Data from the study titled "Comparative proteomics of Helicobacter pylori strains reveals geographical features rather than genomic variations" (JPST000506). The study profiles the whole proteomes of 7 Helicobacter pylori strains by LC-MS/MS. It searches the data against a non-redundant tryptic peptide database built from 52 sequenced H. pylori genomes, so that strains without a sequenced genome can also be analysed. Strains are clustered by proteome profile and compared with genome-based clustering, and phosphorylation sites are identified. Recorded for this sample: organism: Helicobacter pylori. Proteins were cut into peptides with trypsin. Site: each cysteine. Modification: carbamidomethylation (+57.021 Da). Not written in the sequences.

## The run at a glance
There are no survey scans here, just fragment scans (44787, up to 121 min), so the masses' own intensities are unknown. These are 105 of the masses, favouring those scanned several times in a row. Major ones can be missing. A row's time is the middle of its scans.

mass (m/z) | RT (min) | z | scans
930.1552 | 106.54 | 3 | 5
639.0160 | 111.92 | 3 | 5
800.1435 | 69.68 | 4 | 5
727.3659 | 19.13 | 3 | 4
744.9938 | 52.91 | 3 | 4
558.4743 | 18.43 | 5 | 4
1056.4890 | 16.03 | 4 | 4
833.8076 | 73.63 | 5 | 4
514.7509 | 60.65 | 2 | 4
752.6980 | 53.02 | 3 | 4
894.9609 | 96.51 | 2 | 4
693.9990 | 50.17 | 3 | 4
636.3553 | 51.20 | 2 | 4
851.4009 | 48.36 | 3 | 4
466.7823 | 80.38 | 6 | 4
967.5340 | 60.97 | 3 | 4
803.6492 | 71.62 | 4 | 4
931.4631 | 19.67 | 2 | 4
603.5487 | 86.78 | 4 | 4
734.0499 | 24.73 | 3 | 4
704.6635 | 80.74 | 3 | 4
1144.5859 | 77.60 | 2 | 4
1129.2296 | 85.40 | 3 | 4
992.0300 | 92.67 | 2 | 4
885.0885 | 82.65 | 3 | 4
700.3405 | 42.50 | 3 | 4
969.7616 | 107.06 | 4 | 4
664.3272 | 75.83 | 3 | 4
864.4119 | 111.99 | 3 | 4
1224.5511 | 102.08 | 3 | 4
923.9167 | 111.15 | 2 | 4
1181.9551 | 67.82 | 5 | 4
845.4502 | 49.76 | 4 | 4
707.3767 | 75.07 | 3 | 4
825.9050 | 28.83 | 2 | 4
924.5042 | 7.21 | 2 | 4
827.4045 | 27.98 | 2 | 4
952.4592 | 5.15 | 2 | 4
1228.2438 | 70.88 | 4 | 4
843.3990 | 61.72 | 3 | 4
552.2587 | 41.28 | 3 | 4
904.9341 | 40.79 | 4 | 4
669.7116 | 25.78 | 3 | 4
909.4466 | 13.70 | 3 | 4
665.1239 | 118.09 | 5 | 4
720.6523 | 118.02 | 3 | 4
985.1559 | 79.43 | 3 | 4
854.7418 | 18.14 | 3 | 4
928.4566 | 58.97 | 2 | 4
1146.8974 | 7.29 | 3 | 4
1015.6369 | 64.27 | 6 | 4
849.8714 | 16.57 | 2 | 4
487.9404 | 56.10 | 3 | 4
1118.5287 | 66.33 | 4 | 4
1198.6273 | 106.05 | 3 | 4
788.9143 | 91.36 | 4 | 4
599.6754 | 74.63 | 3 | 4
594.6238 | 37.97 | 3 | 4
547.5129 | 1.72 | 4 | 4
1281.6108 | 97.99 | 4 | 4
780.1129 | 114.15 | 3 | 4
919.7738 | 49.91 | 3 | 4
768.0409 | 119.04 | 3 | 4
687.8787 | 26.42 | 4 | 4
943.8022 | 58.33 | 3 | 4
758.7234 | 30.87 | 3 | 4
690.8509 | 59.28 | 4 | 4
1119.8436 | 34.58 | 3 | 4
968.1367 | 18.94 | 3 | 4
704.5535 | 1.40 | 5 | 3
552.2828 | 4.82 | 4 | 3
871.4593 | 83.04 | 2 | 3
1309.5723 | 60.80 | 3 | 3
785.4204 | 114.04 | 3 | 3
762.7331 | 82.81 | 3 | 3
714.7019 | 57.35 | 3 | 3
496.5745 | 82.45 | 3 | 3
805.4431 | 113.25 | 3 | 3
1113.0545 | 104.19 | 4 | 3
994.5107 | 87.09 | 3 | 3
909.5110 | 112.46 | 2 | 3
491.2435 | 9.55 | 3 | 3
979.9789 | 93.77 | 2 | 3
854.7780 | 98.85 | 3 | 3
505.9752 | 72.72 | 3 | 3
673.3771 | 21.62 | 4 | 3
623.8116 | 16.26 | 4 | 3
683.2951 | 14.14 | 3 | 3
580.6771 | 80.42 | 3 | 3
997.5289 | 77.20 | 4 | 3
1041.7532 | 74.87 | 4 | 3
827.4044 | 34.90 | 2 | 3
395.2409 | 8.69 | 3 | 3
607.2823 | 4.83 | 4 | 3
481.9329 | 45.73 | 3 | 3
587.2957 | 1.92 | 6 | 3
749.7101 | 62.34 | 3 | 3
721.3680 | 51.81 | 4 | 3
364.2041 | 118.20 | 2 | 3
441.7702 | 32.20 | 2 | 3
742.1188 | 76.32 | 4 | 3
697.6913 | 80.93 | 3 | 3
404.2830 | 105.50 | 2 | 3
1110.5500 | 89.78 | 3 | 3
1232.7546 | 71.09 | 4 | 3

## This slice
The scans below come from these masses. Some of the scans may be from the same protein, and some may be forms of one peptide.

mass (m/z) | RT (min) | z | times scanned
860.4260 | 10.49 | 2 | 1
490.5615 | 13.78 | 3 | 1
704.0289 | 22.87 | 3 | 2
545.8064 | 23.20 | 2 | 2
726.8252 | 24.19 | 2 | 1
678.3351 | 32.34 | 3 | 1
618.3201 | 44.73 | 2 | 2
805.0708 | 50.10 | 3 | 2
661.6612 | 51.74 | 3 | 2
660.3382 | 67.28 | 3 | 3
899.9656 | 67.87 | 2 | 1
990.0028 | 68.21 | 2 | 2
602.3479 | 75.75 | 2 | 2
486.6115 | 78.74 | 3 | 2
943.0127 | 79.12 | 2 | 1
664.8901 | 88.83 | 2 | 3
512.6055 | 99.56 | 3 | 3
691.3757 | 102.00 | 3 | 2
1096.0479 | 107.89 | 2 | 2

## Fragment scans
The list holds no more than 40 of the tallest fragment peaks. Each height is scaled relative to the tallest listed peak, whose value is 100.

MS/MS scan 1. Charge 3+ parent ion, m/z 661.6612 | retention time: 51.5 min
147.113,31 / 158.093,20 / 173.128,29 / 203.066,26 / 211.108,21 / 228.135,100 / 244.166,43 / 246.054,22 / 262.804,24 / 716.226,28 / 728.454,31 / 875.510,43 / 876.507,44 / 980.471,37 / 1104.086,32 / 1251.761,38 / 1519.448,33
Ranked matches:
1) INALDSEFIFMHAYSPK 0.90
Source protein: Type IV secretion system protein CagE (cagE, Q9ZLT4)
Peaks accounted for:
b2	228.135
y2	244.166
y8	980.471
y1	147.113
b2-17	211.108

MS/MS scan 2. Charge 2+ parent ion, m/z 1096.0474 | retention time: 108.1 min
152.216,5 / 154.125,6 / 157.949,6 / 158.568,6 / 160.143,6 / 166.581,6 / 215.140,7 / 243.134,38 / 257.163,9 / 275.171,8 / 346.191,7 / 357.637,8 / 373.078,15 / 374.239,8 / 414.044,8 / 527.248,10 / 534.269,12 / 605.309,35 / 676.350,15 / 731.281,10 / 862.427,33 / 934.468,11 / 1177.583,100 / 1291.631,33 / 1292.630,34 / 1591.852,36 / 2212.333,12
Ranked matches:
1) IELGTDTGLNPFAWAACVQK 0.90
Source protein: Type IV secretion system protein CagE (cagE, Q9ZLT4)
Peaks accounted for:
y10	1177.583
b2	243.134
y5	605.309
y11 iso1	1292.630
y11	1291.631
y7	862.427
y6	676.350
y4	534.269
y2-18	257.163
y3	374.239
y2	275.171
a2	215.140

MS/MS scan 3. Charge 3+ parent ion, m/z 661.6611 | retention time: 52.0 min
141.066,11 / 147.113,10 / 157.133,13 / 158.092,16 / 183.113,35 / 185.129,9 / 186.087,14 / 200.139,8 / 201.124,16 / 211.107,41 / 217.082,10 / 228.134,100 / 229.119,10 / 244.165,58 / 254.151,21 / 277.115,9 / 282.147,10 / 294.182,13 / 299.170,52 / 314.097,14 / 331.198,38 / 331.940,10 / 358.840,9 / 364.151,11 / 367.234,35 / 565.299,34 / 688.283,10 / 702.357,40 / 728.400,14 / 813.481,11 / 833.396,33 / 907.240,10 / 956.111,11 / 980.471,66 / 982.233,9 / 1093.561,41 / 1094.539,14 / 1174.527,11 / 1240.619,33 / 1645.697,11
The same precursor as scan 1. The peaks in common include scan 1's b2, y1, y2 and y8.
Ranked matches:
1) INALDSEFIFMHAYSPK 0.99
Source protein: Type IV secretion system protein CagE (cagE, Q9ZLT4)
Peaks accounted for:
b2	228.134
y8	980.471
y2	244.165
b3	299.170
b2-17	211.107
y9	1093.561
y6	702.357
y3	331.198
y5	565.299
y10	1240.619
y7	833.396
internal NA-28	158.092
internal LD-28	201.124
internal NA	186.087
internal AL-28	157.133
internal SEF	364.151
internal SE	217.082
b3-17	282.147
y1	147.113
internal LD	229.119
internal AL	185.129
a2	200.139

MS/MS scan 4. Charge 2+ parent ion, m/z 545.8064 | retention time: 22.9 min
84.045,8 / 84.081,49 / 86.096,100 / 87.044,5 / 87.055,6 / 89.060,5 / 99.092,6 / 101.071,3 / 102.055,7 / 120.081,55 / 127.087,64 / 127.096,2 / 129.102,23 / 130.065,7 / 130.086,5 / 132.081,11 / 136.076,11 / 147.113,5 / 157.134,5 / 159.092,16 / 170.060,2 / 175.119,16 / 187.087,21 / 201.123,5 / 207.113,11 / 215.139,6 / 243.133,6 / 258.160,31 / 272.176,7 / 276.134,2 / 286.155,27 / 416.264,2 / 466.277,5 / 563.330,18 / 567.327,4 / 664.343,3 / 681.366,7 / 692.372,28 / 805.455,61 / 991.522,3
Ranked matches:
1) VWLEFQIR 0.99
Source protein: Outer membrane beta-barrel protein HofC (hofC, A0A0T6M6C4)
Peaks accounted for:
L/I immonium	86.096
y6	805.455
F immonium	120.081
a2	258.160
y5	692.372
b2	286.155
y4	563.330
y1	175.119
W immonium	159.092
E-18 immonium	84.045
E immonium	102.055
internal LE	243.133
internal LE-28	215.139
Q immonium	101.071
y3	416.264
internal FQ	276.134

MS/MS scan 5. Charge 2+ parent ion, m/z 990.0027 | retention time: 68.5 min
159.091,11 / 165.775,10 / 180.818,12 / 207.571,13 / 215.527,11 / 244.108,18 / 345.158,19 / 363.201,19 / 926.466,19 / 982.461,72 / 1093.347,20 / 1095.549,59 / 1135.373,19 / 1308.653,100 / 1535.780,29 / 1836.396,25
Ranked matches:
1) GWTVNLGGVLGGQVYDSTR 0.90
Source protein: a variant or close relative of Outer membrane beta-barrel protein HofC (hofC, A0A0T6M6C4)
Peaks accounted for:
y13	1308.653
y9	982.461
y10	1095.549
y15	1535.780
b3	345.158
y3	363.201
b2	244.108
W immonium	159.091

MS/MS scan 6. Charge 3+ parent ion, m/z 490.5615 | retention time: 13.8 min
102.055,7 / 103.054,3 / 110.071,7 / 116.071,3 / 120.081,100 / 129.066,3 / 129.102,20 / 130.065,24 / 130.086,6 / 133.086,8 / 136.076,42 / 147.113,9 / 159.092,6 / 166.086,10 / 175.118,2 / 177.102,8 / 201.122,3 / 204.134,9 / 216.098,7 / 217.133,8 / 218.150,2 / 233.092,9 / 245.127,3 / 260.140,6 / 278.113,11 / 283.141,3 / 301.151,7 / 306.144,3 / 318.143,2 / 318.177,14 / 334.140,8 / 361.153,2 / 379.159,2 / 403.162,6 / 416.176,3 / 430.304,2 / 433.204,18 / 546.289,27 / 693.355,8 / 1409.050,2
Ranked matches:
1) YNTWDPFLDNGK 0.99
Source protein: Outer membrane beta-barrel protein HofC (hofC, A0A0T6M6C4)
Peaks accounted for:
F immonium	120.081
Y immonium	136.076
y5	546.289
y1-18	129.102
y4	433.204
y3	318.177
b2	278.113
y2	204.134
y1	147.113
internal PF-28	217.133
y6	693.355
internal NT	216.098
y3-17	301.151
internal TWD	403.162
W immonium	159.092
y1-17	130.086
y4-17	416.176
internal PF	245.127
b3	379.159
b3-18	361.153

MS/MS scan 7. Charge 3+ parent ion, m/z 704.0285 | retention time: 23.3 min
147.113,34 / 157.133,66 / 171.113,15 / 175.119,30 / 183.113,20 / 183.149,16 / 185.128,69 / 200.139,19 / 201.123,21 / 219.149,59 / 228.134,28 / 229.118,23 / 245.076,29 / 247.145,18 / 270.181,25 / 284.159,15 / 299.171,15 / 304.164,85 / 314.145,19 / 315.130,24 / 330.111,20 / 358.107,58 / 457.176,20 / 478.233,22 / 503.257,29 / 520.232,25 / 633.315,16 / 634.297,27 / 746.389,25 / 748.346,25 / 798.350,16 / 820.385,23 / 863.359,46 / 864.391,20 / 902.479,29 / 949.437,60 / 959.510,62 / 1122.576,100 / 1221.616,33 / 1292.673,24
Ranked matches:
1) IALNYGADAVYGGVSHFSLR 0.90
Source protein: tRNA hydroxylation protein P (trhP, P56113)
Peaks accounted for:
y10	1122.576
b2	185.128
a2	157.133
y9	959.510
y11	1221.616
y1	175.119
y8	902.479
y6	746.389
y12	1292.673
internal GADA	315.130
internal ALN	299.171

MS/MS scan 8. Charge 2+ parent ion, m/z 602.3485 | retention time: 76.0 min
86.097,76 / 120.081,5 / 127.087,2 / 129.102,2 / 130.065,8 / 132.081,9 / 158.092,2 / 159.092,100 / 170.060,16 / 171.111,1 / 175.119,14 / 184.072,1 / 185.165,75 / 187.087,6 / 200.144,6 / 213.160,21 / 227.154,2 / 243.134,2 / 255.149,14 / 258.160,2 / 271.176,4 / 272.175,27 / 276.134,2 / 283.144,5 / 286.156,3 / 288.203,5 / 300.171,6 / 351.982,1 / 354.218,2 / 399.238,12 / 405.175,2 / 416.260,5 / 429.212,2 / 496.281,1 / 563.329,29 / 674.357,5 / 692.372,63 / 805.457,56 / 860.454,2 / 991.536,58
Relative to scan 4, the neutral mass is about 113.08 Da heavier. Shared peaks include scan 4's y1, y3, y4, y5 and y6. Shifted by that mass: scan 4's b2 to 399.238 (b3 here).
Ranked matches:
1) LVWLEFQIR 0.99
Source protein: Outer membrane beta-barrel protein HofC (hofC, A0A0T6M6C4)
Peaks accounted for:
W immonium	159.092
L/I immonium	86.097
a2	185.165
y5	692.372
y7	991.536
y6	805.457
y4	563.329
internal WL-28	272.175
b2	213.160
y1	175.119
b3	399.238
internal WL	300.171
F immonium	120.081
y2	288.203
y3	416.260
y5-18	674.357
y2-17	271.176
internal VW	286.156
internal FQ	276.134
y1-17	158.092
internal EFQ	405.175
internal VW-28	258.160
internal WLE	429.212
internal LE	243.134

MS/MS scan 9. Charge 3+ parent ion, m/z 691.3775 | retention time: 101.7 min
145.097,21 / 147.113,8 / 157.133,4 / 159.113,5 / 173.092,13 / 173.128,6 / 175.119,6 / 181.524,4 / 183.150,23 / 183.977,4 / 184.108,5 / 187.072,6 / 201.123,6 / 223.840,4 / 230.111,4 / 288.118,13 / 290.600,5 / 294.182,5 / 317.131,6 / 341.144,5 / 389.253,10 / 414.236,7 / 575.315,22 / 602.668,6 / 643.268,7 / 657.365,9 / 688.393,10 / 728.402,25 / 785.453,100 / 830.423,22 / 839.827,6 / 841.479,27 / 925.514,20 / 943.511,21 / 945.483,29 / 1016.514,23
Ranked matches:
1) LATQSITDLLACPIADTIR 0.90
Source protein: Type IV secretion system protein CagE (cagE, Q9ZLT4)
Peaks accounted for:
y7	785.453
y8	945.483
y9	1016.514
b8	830.423
y5	575.315
internal AT-28	145.097
b9	943.511
internal AT	173.092
internal ADT	288.118
y6	688.393
y3	389.253
b4	414.236
internal SI-28	173.128
internal SI	201.123
y1	175.119
internal AD	187.072
a2	157.133

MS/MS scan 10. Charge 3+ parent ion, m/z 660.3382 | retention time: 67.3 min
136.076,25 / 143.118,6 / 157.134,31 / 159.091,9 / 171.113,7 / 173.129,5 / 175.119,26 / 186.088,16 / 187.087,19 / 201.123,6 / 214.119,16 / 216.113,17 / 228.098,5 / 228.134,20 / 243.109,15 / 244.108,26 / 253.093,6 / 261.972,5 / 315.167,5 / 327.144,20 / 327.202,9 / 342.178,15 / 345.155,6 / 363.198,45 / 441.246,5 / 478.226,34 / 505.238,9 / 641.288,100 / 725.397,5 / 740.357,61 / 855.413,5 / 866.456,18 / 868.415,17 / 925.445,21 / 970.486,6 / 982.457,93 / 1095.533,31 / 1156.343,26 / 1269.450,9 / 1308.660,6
Same neutral mass as scan 5, in a different charge state. Recurring here: scan 5's b2, b3, y3, y9, y10 and y13.
Ranked matches:
1) GWTVNLGGVLGGQVYDSTR 0.99
Source protein: a variant or close relative of Outer membrane beta-barrel protein HofC (hofC, A0A0T6M6C4)
Peaks accounted for:
y5	641.288
y9	982.457
y6	740.357
y3	363.198
y4	478.226
y10	1095.533
b2	244.108
y1	175.119
Y immonium	136.076
y8	925.445
b3-18	327.144
internal NL	228.134
b9-18	866.456
y7	868.415
a2	216.113
internal GQ	186.088
internal VN	214.119
internal GGQ	243.109
internal NLGG	342.178
W immonium	159.091
internal VNL	327.202
internal LG	171.113
b3	345.155
internal LG-28	143.118
y13	1308.660
internal TV	201.123
internal TV-28	173.129
internal TVN	315.167

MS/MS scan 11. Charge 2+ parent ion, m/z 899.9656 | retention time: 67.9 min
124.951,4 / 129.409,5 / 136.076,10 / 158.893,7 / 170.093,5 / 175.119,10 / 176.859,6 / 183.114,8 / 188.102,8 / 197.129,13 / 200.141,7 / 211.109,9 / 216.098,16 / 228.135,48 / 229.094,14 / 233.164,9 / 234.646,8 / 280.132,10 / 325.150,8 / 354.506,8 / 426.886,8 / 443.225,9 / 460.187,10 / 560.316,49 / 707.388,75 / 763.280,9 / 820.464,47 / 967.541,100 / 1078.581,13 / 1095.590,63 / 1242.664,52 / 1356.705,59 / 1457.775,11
Ranked matches:
1) INNTNFQFLFNTGLR 0.99
Source protein: Outer membrane protein (ECC12_04925, A0A438PSY1)
Peaks accounted for:
y8	967.541
y6	707.388
y9	1095.590
y11	1356.705
y10	1242.664
y5	560.316
b2	228.135
y7	820.464
internal NT	216.098
internal NN	229.094
y9-17	1078.581
y1	175.119
b4	443.225
b2-17	211.109
b3-17	325.150
internal NT-28	188.102
a2	200.141

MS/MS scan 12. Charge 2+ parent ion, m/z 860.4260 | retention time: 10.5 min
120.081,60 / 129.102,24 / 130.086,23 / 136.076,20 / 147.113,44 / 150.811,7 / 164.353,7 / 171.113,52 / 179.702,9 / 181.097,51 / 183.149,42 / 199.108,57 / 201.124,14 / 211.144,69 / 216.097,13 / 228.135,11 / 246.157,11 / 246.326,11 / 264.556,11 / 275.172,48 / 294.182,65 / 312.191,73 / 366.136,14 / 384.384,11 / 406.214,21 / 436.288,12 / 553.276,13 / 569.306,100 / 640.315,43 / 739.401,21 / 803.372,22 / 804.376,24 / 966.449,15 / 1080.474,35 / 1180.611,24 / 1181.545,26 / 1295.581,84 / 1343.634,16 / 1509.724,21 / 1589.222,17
Ranked matches:
1) IPTINTNYYSFMGAK 0.99
Source protein: Outer membrane protein (ECC12_04925, A0A438PSY1)
Peaks accounted for:
y11	1295.581
b3	312.191
b2	211.144
b3-18	294.182
F immonium	120.081
internal PT	199.108
internal PT-28	171.113
internal PT-18	181.097
y3	275.172
y1	147.113
y6	640.315
a2	183.149
y9	1080.474
y10	1181.545
y1-18	129.102
y1-17	130.086
y7	803.372
y4	406.214
y13	1509.724
Y immonium	136.076
y8	966.449
y2-17	201.124
y5	553.276
internal NT	216.097
internal IN	228.135

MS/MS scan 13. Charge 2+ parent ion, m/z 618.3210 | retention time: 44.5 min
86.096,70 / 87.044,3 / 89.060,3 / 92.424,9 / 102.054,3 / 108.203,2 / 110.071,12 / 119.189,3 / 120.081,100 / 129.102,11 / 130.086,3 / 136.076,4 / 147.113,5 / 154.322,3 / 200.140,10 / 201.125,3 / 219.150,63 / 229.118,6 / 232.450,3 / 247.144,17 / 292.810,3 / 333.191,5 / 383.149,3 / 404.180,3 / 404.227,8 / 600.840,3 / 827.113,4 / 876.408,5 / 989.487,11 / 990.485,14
Ranked matches:
1) FVLDIDEAWK 0.98
Source protein: Type IV secretion system protein CagE (cagE, Q9ZLT4)
Peaks accounted for:
F immonium	120.081
L/I immonium	86.096
a2	219.150
b2	247.144
y1-18	129.102
y8	989.487
y3	404.227
internal LD	229.118
y7	876.408
y1	147.113
y2	333.191
y1-17	130.086
E immonium	102.054
internal LD-28	201.125

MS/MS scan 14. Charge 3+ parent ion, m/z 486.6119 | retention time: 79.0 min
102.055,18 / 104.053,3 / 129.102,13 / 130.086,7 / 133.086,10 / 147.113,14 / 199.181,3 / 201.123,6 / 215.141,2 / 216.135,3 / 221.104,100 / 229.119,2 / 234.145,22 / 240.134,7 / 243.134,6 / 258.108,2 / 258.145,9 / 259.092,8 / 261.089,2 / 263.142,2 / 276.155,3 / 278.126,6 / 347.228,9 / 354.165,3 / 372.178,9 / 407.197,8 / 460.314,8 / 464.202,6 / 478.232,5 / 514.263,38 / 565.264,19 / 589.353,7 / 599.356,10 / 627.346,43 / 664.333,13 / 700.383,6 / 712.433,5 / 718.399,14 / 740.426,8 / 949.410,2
Ranked matches:
1) DRIELIEELLSK 0.99
Source protein: Type IV secretion system protein CagE (cagE, Q9ZLT4)
Peaks accounted for:
b5	627.346
b4	514.263
y2	234.145
E immonium	102.055
y1	147.113
y6	718.399
y1-18	129.102
y3	347.228
internal IEE	372.178
y4	460.314
b6	740.426
y1-17	130.086
y5	589.353
y6-18	700.383
a6	712.433
y2-18	216.135
internal IEE-18	354.165

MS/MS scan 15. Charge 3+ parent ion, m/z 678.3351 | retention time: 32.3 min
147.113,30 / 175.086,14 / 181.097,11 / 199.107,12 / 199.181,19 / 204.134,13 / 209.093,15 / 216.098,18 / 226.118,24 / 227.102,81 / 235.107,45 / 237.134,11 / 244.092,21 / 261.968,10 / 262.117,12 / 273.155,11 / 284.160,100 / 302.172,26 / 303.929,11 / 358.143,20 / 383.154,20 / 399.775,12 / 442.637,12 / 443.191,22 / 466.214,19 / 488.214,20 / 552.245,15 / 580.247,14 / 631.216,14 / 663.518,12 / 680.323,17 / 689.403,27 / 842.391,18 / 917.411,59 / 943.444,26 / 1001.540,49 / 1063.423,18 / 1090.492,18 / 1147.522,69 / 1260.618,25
Ranked matches: unknown

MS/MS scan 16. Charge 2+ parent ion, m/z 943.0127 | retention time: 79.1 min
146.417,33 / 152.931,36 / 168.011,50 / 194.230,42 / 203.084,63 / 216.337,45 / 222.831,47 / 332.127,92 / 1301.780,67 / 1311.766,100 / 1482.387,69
Ranked matches:
1) MAELEPDAFIIAAPGVIK 0.60
Source protein: a variant or close relative of tRNA hydroxylation protein P (trhP, P56113), if the peptide is right
Peaks accounted for:
y13	1311.766
b3	332.127
b2	203.084

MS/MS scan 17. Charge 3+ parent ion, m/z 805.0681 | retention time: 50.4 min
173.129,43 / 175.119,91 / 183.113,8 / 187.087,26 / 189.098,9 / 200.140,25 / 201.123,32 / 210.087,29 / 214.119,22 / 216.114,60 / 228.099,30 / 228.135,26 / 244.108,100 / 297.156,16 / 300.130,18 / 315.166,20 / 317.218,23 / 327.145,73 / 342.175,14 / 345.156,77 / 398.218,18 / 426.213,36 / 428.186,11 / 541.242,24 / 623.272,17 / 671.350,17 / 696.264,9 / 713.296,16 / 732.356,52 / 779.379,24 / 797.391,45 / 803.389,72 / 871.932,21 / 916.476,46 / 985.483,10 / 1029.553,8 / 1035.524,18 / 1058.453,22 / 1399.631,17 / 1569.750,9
Against scan 10, this peptide measures about 434.19 Da heavier. Recurring here: scan 10's b2, b3 and y1. Shifted by that mass: that scan's y3 to 797.391 (y6 here).
Ranked matches:
1) GWTVNLGGVLGGQVYDSTRYDR 0.90
Source protein: a variant or close relative of Outer membrane beta-barrel protein HofC (hofC, A0A0T6M6C4)
Peaks accounted for:
b2	244.108
y1	175.119
b3	345.156
b3-18	327.145
a2	216.114
y6	797.391
internal TV-28	173.129
b4-18	426.213
internal TV	201.123
internal NL	228.135
internal NL-28	200.140
y6-18	779.379
b5-17	541.242
internal VN	214.119
y8-17	1058.453
y16^2+	871.932
internal TVN	315.166
b6	671.350
y12-17	1399.631
internal TVN-18	297.156
internal NLGG	342.175
y18^2+	985.483
internal TV-18	183.113

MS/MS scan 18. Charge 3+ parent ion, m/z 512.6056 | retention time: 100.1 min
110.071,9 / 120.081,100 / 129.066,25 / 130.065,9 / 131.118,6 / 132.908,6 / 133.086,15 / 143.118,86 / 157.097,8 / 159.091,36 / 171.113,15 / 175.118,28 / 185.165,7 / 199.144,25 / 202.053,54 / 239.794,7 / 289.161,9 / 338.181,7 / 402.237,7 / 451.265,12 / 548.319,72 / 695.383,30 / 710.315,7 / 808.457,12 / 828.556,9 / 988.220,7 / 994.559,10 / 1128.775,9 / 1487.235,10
Ranked matches:
1) GIADGQWLFPIYR 0.99
Source protein: Outer membrane beta-barrel protein HofC (hofC, A0A0T6M6C4)
Peaks accounted for:
F immonium	120.081
a2	143.118
y4	548.319
W immonium	159.091
y5	695.383
y1	175.118
b2	171.113
y6	808.457
y3	451.265
y7	994.559
b7-18	710.315
y2	338.181

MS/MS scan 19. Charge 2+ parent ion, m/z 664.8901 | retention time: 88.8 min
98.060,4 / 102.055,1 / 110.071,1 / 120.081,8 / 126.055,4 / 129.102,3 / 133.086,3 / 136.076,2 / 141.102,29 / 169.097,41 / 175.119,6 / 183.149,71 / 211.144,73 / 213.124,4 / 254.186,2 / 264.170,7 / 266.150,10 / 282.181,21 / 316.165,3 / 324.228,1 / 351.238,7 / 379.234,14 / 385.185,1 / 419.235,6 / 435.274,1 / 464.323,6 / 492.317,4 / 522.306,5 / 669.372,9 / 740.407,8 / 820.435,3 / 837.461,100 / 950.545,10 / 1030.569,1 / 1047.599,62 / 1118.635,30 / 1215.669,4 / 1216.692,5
Ranked matches:
1) LPAPLPAFSFLR 0.99
Source protein: tRNA hydroxylation protein P (trhP, P56113)
Peaks accounted for:
y7	837.461
b2	211.144
a2	183.149
y9	1047.599
internal PA	169.097
y10	1118.635
internal PA-28	141.102
b3	282.181
b4	379.234
internal PAP	266.150
y8	950.545
y5	669.372
y6	740.407
F immonium	120.081
b3-18	264.170
a4	351.238
y1	175.119
y7^2+	419.235
a5	464.323
y4	522.306
b5	492.317
y7-17	820.435
internal PAF	316.165
a3	254.186
y3	435.274
y9-17	1030.569

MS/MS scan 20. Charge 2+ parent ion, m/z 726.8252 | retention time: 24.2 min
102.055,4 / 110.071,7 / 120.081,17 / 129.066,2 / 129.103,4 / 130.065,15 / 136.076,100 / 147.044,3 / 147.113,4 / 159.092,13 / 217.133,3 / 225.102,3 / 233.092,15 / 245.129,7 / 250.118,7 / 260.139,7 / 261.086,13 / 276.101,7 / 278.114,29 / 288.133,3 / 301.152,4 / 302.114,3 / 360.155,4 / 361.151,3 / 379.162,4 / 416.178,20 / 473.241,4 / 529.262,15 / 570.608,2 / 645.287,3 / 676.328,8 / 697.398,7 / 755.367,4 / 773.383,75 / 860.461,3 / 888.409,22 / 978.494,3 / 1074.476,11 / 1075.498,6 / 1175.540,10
Compared with scan 6, this peptide measures about 17.03 Da lighter. Shared peaks include scan 6's b2, b3 and y1. Moved by the same mass: scan 6's y3 to 301.152, y4 to 416.178, y5 to 529.262, y6 to 676.328.
Ranked matches:
1) YNTWDPFLDN(-nh3)GK 0.70
Source protein: Outer membrane beta-barrel protein HofC (hofC, A0A0T6M6C4), if the peptide is right
Peaks accounted for:
Y immonium	136.076
y7	773.383
b2	278.114
y8	888.409
y4	416.178
F immonium	120.081
y5	529.262
b2-17	261.086
W immonium	159.092
y10	1175.540
y6	676.328
internal TW-28	260.139
internal PF	245.129
a2	250.118
y1	147.113
b3	379.162
y3	301.152
y1-18	129.103
internal DPFL	473.241
y7-18	755.367
internal DPF	360.155
b3-18	361.151
internal TW	288.133
internal PF-28	217.133
internal WD	302.114

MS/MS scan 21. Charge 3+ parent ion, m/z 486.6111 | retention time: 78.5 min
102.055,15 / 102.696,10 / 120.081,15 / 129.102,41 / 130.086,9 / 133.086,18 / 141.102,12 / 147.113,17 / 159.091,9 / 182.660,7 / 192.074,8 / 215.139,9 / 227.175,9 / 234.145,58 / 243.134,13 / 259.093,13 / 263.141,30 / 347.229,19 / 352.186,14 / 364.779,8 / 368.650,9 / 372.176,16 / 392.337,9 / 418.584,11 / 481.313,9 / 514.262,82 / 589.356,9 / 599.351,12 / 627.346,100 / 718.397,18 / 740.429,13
The same precursor as scan 14. Shared peaks include scan 14's b4, b5, b6, y1, y2, y3, y5 and y6.
Ranked matches:
1) DRIELIEELLSK 0.99
Source protein: Type IV secretion system protein CagE (cagE, Q9ZLT4)
Peaks accounted for:
b5	627.346
b4	514.262
y2	234.145
y1-18	129.102
y3	347.229
y6	718.397
y1	147.113
internal IEE	372.176
E immonium	102.055
internal IE	243.134
b6	740.429
internal EE	259.093
a5	599.351
y1-17	130.086
y5	589.356
internal IE-28	215.139
internal LI	227.175

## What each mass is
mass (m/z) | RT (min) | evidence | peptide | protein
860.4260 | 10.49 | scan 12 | IPTINTNYYSFMGAK | Outer membrane protein (A0A438PSY1)
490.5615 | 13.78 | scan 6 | YNTWDPFLDNGK | hofC
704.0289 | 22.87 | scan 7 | IALNYGADAVYGGVSHFSLR | trhP
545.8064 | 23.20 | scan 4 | VWLEFQIR | hofC
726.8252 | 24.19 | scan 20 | YNTWDPFLDN(-nh3)GK (uncertain) | hofC, if the peptide is right
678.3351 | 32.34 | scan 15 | unassigned | -
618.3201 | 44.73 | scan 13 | FVLDIDEAWK | cagE
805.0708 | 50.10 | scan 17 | GWTVNLGGVLGGQVYDSTRYDR | a variant or close relative of hofC
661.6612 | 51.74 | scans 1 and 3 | INALDSEFIFMHAYSPK | cagE
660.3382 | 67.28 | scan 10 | GWTVNLGGVLGGQVYDSTR | a variant or close relative of hofC
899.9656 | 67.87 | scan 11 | INNTNFQFLFNTGLR | Outer membrane protein (A0A438PSY1)
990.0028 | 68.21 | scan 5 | GWTVNLGGVLGGQVYDSTR | a variant or close relative of hofC
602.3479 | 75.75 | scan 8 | LVWLEFQIR | hofC
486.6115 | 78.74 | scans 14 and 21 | DRIELIEELLSK | cagE
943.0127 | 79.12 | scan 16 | MAELEPDAFIIAAPGVIK (uncertain) | a variant or close relative of trhP, if the peptide is right
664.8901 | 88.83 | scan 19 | LPAPLPAFSFLR | trhP
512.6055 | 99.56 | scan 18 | GIADGQWLFPIYR | hofC
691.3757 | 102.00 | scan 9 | LATQSITDLLACPIADTIR | cagE
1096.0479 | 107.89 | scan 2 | IELGTDTGLNPFAWAACVQK | cagE

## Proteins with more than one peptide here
- Scans 1, 2, 3, 9, 13, 14 and 21: 5 peptides of Type IV secretion system protein CagE (cagE, Q9ZLT4). These scans cover residues 310-321, 414-430, 657-676, 825-834 and 861-879 of its 983 residues.
- Scans 4, 5, 6, 8, 10, 17 and 18: 6 peptides of Outer membrane beta-barrel protein HofC (hofC, A0A0T6M6C4) or of its close relatives. Scan 20 may belong here too.
- Scans 7 and 19: 2 peptides of tRNA hydroxylation protein P (trhP, P56113). These scans cover residues 18-37 and 406-417 of its 422 residues. Scan 16 may belong here too.
- Scans 11 and 12: 2 peptides of Outer membrane protein (ECC12_04925, A0A438PSY1). These scans cover residues 423-437 and 451-465 of its 482 residues.